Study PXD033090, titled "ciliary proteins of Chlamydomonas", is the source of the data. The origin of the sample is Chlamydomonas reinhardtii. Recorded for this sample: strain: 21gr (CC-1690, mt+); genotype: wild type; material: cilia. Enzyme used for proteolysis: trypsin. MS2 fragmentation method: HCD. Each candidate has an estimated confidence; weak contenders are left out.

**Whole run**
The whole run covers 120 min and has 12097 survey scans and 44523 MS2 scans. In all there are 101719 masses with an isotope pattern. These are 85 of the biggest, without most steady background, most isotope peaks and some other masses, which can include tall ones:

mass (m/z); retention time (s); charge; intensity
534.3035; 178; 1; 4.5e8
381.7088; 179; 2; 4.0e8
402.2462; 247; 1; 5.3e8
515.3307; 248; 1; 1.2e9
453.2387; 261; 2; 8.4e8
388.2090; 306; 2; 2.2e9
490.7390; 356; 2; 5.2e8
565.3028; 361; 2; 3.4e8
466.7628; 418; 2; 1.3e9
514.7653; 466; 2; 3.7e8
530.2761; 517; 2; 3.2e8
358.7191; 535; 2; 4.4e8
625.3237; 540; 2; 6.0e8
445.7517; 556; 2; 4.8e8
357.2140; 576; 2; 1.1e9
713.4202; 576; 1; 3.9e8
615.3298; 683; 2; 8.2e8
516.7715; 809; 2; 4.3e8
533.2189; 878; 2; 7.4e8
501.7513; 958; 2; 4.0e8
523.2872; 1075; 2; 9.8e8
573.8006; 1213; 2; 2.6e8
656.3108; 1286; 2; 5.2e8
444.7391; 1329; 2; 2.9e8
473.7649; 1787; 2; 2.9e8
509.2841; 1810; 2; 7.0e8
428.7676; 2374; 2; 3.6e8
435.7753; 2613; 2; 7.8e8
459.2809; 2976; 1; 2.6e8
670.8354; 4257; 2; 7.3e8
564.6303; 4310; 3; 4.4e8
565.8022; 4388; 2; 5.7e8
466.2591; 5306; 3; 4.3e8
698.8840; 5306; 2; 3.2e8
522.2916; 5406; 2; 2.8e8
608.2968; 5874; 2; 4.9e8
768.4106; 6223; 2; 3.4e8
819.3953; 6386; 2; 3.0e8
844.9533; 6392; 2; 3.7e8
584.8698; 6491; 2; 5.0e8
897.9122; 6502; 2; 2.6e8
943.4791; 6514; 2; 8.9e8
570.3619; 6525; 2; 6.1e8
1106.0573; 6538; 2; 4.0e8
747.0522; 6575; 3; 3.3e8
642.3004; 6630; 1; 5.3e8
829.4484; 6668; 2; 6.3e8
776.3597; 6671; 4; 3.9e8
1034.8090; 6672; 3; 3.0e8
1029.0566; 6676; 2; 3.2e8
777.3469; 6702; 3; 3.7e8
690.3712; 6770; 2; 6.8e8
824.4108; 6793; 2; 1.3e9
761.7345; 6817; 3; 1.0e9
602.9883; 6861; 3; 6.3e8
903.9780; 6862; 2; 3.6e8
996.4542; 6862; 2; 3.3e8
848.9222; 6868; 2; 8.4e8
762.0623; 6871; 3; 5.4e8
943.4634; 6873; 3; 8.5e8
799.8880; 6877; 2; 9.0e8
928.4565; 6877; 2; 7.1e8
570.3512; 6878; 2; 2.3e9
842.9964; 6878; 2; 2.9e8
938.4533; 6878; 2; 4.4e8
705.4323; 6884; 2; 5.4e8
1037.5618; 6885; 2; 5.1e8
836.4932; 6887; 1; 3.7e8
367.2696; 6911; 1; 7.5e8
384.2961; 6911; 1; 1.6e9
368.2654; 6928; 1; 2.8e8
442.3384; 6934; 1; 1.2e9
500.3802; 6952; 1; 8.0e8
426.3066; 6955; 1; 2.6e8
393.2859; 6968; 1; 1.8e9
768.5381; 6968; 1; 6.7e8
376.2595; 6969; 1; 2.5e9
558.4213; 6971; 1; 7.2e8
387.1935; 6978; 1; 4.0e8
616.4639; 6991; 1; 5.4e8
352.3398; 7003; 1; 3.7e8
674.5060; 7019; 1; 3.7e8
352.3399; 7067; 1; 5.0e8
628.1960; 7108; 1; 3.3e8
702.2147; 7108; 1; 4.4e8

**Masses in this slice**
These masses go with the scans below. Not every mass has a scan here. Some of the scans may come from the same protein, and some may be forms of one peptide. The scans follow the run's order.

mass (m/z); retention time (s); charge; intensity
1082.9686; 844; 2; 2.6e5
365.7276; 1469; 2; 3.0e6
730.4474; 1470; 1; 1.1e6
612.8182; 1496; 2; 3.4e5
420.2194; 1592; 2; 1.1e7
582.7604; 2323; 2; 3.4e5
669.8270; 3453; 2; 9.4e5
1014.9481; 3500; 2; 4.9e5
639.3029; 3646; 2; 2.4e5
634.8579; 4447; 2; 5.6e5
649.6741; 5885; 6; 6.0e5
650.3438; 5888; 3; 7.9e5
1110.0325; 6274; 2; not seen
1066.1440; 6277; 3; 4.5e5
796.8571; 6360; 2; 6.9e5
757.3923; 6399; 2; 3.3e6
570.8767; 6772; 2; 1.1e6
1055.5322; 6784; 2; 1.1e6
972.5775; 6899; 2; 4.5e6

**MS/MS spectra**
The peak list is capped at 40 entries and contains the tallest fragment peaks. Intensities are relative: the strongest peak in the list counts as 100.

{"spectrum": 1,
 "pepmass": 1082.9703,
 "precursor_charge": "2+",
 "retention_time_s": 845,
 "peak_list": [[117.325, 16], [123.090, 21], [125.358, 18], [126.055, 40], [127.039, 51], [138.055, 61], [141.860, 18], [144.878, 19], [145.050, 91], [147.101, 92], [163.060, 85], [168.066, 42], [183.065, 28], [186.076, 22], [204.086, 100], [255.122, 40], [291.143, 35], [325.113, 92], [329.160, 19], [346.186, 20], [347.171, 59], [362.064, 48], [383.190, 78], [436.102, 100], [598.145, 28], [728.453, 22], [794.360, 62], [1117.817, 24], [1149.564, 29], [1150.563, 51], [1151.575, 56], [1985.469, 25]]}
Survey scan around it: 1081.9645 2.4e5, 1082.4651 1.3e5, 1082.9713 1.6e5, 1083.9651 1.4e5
Likeliest peptide: unassigned

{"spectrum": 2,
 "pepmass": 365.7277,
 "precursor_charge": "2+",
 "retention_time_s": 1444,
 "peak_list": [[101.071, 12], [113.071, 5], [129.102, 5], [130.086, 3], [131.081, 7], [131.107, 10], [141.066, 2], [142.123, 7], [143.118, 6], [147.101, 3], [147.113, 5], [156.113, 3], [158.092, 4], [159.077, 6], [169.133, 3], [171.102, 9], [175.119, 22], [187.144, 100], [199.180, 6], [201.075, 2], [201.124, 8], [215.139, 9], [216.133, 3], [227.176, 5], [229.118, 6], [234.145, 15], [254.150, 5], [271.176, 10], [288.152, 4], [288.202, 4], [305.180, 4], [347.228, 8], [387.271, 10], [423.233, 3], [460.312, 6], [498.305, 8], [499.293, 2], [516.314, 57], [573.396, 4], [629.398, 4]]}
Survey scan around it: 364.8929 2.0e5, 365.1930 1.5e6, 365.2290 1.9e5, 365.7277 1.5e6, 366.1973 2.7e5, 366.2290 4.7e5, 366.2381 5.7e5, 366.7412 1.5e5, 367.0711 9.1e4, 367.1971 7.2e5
Likeliest peptide: TVKPASK (prob. 0.90)
Protein: Chlorophyll a-b binding protein, chloroplastic (Lhcbm10, Q8S3U0)
Peak labels: 129.102 y1-H2O | 130.086 y1-NH3 | 147.113 y1 | 201.124 b2 | 216.133 y2-H2O | 234.145 y2 | 288.152 y3-NH3 | 305.180 y3 | 629.398 y6

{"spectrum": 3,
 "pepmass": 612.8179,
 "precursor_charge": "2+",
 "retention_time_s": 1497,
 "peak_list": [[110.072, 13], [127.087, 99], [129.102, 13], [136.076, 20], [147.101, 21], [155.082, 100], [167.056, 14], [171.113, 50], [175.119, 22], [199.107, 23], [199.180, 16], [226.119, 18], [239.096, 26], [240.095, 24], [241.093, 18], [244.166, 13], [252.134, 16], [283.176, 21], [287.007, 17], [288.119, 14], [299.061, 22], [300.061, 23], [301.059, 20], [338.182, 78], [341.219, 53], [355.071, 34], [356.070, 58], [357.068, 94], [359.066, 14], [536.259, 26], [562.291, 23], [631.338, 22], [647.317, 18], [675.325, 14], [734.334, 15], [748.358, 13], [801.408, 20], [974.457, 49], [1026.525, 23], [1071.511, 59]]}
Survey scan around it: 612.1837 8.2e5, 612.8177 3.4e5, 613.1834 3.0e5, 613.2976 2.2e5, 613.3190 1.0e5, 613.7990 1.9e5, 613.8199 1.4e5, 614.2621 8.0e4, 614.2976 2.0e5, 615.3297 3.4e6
Likeliest peptide: TPPQPAYEPPK (prob. 0.85)
Protein: Uncharacterized protein (CHLRE_16g685700v5, A8ISB6)
Peak labels: 129.102 y1-H2O | 136.076 immonium Y | 171.113 a2 | 199.107 b2 | 244.166 y2 | 341.219 y3 | 562.291 y10++ | 801.408 y7 | 1026.525 y9
Further peaks fit a co-eluting peptide: GPPPETPPDYR (2+, m/z 613.30): 155.082 b2 | 175.119 y1 | 252.134 b3 | 338.182 y2 | 647.317 y5 | 748.358 y6 | 974.457 y8 | 1071.511 y9

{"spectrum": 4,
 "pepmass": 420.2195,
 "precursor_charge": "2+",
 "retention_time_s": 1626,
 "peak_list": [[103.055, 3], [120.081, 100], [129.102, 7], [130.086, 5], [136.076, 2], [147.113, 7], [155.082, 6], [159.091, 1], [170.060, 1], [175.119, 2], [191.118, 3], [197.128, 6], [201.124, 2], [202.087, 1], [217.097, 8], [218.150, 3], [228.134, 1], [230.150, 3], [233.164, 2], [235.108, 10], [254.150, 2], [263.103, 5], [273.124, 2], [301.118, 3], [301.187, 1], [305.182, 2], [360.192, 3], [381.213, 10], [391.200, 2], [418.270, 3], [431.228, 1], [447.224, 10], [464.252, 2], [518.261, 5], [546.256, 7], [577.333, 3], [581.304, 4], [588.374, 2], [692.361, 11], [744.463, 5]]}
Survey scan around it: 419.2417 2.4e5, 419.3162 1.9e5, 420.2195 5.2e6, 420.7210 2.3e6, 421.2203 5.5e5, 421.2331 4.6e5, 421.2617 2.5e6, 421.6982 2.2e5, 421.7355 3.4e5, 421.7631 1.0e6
Likeliest peptide: no peptide assigned

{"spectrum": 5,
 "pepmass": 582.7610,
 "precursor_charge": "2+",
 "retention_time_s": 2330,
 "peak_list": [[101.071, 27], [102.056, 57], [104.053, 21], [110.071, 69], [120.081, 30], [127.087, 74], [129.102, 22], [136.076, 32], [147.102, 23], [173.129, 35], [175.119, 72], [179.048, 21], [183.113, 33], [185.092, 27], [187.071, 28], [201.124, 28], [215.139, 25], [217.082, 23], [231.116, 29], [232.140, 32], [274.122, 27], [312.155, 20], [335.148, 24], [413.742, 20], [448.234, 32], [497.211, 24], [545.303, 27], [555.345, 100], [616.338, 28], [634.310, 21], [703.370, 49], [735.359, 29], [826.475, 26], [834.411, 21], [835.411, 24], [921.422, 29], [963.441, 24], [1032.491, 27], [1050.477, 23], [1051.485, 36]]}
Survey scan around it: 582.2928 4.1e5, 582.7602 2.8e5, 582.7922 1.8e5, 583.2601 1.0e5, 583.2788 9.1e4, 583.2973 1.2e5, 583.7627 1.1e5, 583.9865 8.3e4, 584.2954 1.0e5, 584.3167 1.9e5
Likeliest peptide: GGEGETWLC(cam)R (prob. 0.99)
Protein: Uncharacterized protein (CHLRE_16g657350v5, A8J8I4)
Peak labels: 102.056 immonium E | 175.119 y1 | 335.148 y2 | 448.234 y3 | 634.310 y4 | 735.359 y5 | 921.422 y7 | 1050.477 y8

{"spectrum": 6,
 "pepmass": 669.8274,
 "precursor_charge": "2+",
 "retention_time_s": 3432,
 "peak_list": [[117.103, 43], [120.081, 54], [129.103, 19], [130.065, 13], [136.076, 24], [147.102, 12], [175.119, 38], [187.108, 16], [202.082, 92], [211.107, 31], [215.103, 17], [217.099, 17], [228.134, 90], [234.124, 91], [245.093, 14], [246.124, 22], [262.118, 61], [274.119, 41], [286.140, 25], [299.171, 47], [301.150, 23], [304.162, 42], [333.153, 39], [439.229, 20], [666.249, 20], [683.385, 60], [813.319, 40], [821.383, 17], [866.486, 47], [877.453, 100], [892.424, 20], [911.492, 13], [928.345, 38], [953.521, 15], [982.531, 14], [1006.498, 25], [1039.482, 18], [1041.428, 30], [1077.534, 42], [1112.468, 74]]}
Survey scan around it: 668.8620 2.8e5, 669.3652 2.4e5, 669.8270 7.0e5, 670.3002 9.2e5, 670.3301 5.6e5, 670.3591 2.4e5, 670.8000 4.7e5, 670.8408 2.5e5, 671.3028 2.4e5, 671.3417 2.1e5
Likeliest peptide: NFAEPNNLYTR (prob. 0.99)
Protein: Intraflagellar transport protein 22 (FAP9, A8HME3)
Peak labels: 120.081 immonium F | 136.076 immonium Y | 175.119 y1 | 234.124 a2 | 245.093 b2-NH3 | 262.118 b2 | 333.153 b3 | 439.229 y3 | 877.453 y7 | 1006.498 y8 | 1077.534 y9
Further peaks fit a co-eluting peptide: VQALDFSC(cam)DER (2+, m/z 670.30): 228.134 b2 | 299.171 b3 | 304.162 y2 | 666.249 y5 | 813.319 y6 | 928.345 y7 | 1041.428 y8 | 1112.468 y9

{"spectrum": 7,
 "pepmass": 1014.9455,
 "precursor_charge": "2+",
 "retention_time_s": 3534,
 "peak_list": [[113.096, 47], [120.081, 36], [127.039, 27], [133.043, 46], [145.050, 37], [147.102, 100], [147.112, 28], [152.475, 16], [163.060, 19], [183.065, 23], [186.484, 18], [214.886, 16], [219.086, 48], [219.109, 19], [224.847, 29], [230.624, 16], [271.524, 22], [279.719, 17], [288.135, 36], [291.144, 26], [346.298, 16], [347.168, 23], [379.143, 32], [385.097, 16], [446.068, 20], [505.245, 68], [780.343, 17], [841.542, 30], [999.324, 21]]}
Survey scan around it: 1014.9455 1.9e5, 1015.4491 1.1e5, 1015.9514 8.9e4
Likeliest peptide: no confident match

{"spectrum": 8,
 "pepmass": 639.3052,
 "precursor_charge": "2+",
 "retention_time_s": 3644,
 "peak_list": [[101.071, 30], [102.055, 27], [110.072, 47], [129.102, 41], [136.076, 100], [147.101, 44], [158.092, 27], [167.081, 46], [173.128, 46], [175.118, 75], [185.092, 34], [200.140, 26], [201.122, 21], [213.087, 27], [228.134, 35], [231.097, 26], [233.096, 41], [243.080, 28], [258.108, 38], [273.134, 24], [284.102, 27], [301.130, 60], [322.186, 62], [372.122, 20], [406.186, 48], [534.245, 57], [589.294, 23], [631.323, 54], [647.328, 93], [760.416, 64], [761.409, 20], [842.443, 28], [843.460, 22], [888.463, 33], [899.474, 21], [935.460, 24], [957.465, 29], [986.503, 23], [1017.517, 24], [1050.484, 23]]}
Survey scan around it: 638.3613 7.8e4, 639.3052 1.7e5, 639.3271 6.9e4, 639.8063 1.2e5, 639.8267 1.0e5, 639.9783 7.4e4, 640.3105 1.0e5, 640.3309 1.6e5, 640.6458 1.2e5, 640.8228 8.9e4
Likeliest peptide: EMEQLLQAC(cam)R (prob. 0.99)
Protein: Uncharacterized protein (CHLRE_03g188001v5, A0A2K3DY55)
Peak labels: 101.071 immonium Q | 102.055 a1 | 158.092 y1-NH3 | 175.118 y1 | 233.096 a2 | 243.080 b2-H2O | 372.122 b3-H2O | 406.186 y3 | 534.245 y4 | 647.328 y5 | 760.416 y6 | 888.463 y7 | 1017.517 y8

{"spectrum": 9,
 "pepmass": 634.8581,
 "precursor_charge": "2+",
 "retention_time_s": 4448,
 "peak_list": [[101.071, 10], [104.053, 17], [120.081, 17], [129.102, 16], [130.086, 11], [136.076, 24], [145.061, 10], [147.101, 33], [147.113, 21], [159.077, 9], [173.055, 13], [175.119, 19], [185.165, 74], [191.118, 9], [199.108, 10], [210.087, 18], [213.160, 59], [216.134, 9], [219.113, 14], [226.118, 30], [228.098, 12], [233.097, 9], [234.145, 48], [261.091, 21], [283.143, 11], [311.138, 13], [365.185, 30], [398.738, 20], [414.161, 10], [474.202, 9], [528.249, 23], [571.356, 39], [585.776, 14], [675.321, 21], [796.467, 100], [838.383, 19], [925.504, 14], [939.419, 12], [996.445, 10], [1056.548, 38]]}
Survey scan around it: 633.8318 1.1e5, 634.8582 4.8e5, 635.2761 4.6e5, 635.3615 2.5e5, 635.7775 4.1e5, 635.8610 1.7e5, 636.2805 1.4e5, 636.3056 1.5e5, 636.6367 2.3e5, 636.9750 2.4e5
Likeliest peptide: LVMEPQPVTVR (prob. 0.99)
Protein: Pherophorin domain-containing protein (CHLRE_17g705500v5, A0A2K3CP83)
Peak labels: 101.071 immonium Q | 104.053 immonium M | 175.119 y1 | 185.165 a2 | 213.160 b2 | 226.118 internal-PQ | 233.097 internal-ME-CO | 261.091 internal-ME | 398.738 y7++ | 571.356 y5 | 796.467 y7 | 925.504 y8 | 1056.548 y9

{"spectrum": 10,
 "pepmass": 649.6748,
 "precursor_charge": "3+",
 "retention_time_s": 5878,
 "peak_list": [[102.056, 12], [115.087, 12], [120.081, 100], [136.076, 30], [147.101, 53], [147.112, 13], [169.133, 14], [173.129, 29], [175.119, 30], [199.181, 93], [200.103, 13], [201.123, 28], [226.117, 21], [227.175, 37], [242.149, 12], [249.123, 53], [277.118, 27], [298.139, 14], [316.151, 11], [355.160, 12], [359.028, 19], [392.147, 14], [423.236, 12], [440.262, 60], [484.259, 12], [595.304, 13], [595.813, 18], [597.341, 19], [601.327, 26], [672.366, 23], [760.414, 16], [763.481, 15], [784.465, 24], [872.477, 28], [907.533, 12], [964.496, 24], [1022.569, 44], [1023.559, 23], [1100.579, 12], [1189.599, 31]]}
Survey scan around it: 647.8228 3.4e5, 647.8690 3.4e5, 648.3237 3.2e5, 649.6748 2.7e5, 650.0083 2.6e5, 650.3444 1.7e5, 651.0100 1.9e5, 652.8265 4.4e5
Likeliest peptide: LLSSTAANPQGFYIATHR (prob. 0.90)
Protein: Uncharacterized protein (CHLRE_03g188001v5, A0A2K3DY55)
Peak labels: 120.081 immonium F | 136.076 immonium Y | 175.119 y1 | 199.181 a2 | 227.175 b2 | 484.259 y4 | 595.304 y10++ | 597.341 y5 | 760.414 y6 | 964.496 y8 | 1189.599 y10

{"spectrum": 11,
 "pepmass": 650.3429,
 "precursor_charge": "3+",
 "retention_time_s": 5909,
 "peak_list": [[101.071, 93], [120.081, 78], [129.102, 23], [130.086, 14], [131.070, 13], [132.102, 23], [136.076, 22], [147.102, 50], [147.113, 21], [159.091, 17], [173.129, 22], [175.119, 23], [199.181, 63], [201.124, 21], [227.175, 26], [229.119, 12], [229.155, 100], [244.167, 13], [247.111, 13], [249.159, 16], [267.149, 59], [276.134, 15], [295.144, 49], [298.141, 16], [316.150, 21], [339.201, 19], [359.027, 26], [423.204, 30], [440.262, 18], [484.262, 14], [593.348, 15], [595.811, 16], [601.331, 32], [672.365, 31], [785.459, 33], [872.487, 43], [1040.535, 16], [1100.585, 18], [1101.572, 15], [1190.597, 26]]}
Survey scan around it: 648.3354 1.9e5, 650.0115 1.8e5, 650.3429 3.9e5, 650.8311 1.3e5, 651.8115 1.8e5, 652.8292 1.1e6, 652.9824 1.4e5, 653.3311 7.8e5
Likeliest peptide: LLSSTAANPQGFYIATHR isolated at M+2 (prob. 0.20); else LLSSTAANPQ(deam)GFYIATHR isolated at M+1 (prob. 0.15)
The extra dalton could be deamidation or an isotope peak.
Protein: Uncharacterized protein (CHLRE_03g188001v5, A0A2K3DY55), if the peptide is right
Peak labels (top candidate): 101.071 immonium Q | 120.081 immonium F | 136.076 immonium Y | 175.119 y1 | 199.181 a2 | 227.175 b2 | 484.262 y4 | 1040.535 b11

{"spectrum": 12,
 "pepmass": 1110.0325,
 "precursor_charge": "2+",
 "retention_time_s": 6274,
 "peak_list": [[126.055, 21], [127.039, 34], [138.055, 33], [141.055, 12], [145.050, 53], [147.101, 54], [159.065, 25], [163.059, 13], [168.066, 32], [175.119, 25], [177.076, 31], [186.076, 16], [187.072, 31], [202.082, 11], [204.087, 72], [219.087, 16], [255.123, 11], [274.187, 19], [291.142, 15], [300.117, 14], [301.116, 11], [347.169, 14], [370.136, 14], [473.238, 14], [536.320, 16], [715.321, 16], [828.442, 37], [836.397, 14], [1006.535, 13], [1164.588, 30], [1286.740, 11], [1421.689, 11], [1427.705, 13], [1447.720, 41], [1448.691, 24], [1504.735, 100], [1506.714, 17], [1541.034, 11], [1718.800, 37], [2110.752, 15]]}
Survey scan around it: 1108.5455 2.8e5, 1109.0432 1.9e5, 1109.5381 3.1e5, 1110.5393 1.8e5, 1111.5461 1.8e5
Likeliest peptide: GENSIDVGPADSAEQNVYVVR (prob. 0.90)
Protein: Phosphoglycerate mutase-like protein (CHLRE_03g165900v5, A0A2K3DWR3)
Peak labels: 175.119 y1 | 187.072 b2 | 274.187 y2 | 301.116 b3 | 370.136 b4-H2O | 536.320 y4 | 715.321 b7 | 1006.535 y8 | 1164.588 y10 | 1447.720 y13 | 1504.735 y14

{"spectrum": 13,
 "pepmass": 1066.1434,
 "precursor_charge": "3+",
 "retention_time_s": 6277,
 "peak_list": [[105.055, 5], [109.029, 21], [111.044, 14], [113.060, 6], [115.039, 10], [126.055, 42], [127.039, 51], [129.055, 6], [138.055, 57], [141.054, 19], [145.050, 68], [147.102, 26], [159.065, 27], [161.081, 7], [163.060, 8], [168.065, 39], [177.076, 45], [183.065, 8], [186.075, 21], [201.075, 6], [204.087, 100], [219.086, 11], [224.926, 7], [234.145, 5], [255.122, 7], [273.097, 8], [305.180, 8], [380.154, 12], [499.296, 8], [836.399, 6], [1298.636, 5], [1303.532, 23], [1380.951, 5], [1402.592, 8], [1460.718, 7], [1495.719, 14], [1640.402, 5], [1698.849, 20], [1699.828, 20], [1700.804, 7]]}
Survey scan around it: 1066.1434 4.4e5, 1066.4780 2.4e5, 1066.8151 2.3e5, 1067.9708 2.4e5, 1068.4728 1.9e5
Likeliest peptide: no confident match

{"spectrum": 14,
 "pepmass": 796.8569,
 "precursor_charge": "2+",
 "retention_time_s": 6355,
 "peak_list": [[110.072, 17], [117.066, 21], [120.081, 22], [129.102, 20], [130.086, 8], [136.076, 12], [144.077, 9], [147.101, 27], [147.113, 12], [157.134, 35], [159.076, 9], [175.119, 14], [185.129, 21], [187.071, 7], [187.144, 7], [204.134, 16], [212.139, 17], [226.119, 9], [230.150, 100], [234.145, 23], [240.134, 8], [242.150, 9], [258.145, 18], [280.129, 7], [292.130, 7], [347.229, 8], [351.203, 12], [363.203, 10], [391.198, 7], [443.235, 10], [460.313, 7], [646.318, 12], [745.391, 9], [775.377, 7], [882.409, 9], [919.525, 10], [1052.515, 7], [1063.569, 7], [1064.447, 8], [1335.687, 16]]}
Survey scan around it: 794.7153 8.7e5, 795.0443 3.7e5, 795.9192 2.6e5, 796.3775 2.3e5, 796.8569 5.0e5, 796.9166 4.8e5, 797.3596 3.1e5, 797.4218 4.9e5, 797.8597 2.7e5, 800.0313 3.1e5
Likeliest peptide: ALGTGEC(cam)EYNFFGK (prob. 0.99)
Protein: Pherophorin domain-containing protein (CHLRE_17g705500v5, A0A2K3CP83)
Peak labels: 120.081 immonium F | 129.102 y1-H2O | 130.086 y1-NH3 | 136.076 immonium Y | 147.113 y1 | 157.134 a2 | 185.129 b2 | 204.134 y2 | 242.150 b3 | 351.203 y3 | 775.377 y6 | 1064.447 y8

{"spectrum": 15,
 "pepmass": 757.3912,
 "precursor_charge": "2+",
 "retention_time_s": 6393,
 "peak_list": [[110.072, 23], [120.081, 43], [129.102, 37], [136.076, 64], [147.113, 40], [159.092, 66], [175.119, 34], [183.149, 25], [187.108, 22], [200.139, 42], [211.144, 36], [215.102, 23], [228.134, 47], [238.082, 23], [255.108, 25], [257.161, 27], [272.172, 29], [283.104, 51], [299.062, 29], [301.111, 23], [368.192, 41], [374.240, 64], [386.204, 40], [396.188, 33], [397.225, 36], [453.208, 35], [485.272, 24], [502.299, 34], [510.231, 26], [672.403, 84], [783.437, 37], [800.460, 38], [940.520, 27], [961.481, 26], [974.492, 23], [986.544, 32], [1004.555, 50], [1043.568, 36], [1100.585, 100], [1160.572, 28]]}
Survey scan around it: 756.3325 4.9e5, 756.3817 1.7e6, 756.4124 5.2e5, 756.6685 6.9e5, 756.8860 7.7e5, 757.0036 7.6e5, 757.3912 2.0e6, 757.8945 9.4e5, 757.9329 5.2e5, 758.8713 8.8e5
Likeliest peptide: EGGGLGGWQGLQGGLK (prob. 0.99)
Protein: Intraflagellar transport protein 22 (FAP9, A8HME3)
Peak labels: 129.102 y1-H2O | 147.113 y1 | 159.092 immonium W | 228.134 internal-GGL | 283.104 b4-H2O | 301.111 b4 | 374.240 y4 | 396.188 b5-H2O | 453.208 b6-H2O | 485.272 y5-NH3 | 502.299 y5 | 510.231 b7-H2O | 672.403 y7 | 783.437 y8-NH3 | 800.460 y8 | 986.544 y9 | 1043.568 y10 | 1100.585 y11

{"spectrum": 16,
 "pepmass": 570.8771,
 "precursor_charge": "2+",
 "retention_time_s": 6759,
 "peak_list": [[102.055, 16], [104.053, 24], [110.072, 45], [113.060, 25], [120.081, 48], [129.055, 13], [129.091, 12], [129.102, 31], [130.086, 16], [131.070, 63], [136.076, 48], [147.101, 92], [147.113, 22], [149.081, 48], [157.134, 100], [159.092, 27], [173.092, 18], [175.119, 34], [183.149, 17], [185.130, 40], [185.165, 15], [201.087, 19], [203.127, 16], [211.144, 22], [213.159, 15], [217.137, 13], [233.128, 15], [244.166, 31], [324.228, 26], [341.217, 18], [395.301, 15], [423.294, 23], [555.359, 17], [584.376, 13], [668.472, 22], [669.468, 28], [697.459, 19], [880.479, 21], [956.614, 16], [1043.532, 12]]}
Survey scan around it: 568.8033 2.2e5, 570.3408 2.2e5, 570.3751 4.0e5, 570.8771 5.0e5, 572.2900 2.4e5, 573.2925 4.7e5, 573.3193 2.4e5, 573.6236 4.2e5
Likeliest peptide: AITSVPLLVVK isolated at M+1 (prob. 0.50)
Protein: Uncharacterized protein (CHLRE_03g188001v5, A0A2K3DY55), if the peptide is right
Peak labels: 129.102 y1-H2O | 130.086 y1-NH3 | 147.113 y1 | 157.134 a2 | 185.130 b2 | 668.472 y6

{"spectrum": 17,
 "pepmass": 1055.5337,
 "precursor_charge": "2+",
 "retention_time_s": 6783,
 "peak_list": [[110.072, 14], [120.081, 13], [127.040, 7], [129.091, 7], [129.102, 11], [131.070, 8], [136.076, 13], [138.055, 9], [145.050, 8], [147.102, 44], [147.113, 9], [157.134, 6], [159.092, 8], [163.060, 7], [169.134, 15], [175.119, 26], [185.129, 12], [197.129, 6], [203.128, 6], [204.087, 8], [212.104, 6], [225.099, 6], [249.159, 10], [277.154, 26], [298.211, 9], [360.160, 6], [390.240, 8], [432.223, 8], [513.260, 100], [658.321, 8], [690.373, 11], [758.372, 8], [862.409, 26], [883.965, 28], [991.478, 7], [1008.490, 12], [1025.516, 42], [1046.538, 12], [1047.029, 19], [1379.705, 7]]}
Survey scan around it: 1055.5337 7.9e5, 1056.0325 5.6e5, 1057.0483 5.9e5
Likeliest peptide: EVDGLLMVIDPNRPEQER (prob. 0.90)
Protein: Intraflagellar transport protein 22 (FAP9, A8HME3)
Peak labels: 175.119 y1 | 432.223 y3 | 658.321 y5 | 758.372 b7 | 883.965 y15++ | 1008.490 y8-NH3 | 1025.516 y8 | 1046.538 precursor-H2O++ | 1047.029 precursor-NH3++

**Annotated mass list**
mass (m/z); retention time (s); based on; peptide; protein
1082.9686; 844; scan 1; unassigned; -
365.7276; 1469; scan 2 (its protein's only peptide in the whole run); TVKPASK; Lhcbm10 (rests on one peptide)
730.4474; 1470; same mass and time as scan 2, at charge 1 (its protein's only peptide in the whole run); TVKPASK; Lhcbm10 (rests on one peptide)
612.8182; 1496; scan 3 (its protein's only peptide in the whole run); TPPQPAYEPPK; Uncharacterized protein (A8ISB6) (rests on one peptide)
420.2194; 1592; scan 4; unassigned; -
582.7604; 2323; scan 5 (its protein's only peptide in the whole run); GGEGETWLC(cam)R; Uncharacterized protein (A8J8I4) (rests on one peptide)
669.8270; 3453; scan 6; NFAEPNNLYTR; FAP9
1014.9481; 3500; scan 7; unassigned; -
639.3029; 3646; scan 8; EMEQLLQAC(cam)R; Uncharacterized protein (A0A2K3DY55)
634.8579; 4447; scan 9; LVMEPQPVTVR; Pherophorin domain-containing protein (A0A2K3CP83)
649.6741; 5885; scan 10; LLSSTAANPQGFYIATHR; Uncharacterized protein (A0A2K3DY55)
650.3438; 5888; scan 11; LLSSTAANPQGFYIATHR isolated at M+2 (only a guess); Uncharacterized protein (A0A2K3DY55), if the peptide is right
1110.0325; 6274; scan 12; GENSIDVGPADSAEQNVYVVR; Phosphoglycerate mutase-like protein (A0A2K3DWR3)
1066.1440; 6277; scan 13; unassigned; -
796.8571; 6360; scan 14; ALGTGEC(cam)EYNFFGK; Pherophorin domain-containing protein (A0A2K3CP83)
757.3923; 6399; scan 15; EGGGLGGWQGLQGGLK; FAP9
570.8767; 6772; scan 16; AITSVPLLVVK isolated at M+1 (uncertain); Uncharacterized protein (A0A2K3DY55), if the peptide is right
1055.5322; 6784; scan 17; EVDGLLMVIDPNRPEQER; FAP9
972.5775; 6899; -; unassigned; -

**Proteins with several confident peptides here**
- Scans 6, 15 and 17: 3 peptides of Intraflagellar transport protein 22 (FAP9, A8HME3). These scans cover residues 80-97, 105-115 and 127-142 of its 192 residues.
- Scans 8 and 10: 2 peptides of Uncharacterized protein (CHLRE_03g188001v5, A0A2K3DY55). These scans cover residues 97-114 and 563-572 of its 593 residues. Scans 11 and 16 may belong here too.
- Scans 9 and 14: 2 peptides of Pherophorin domain-containing protein (CHLRE_17g705500v5, A0A2K3CP83). These scans cover residues 584-594 and 702-715 of its 889 residues.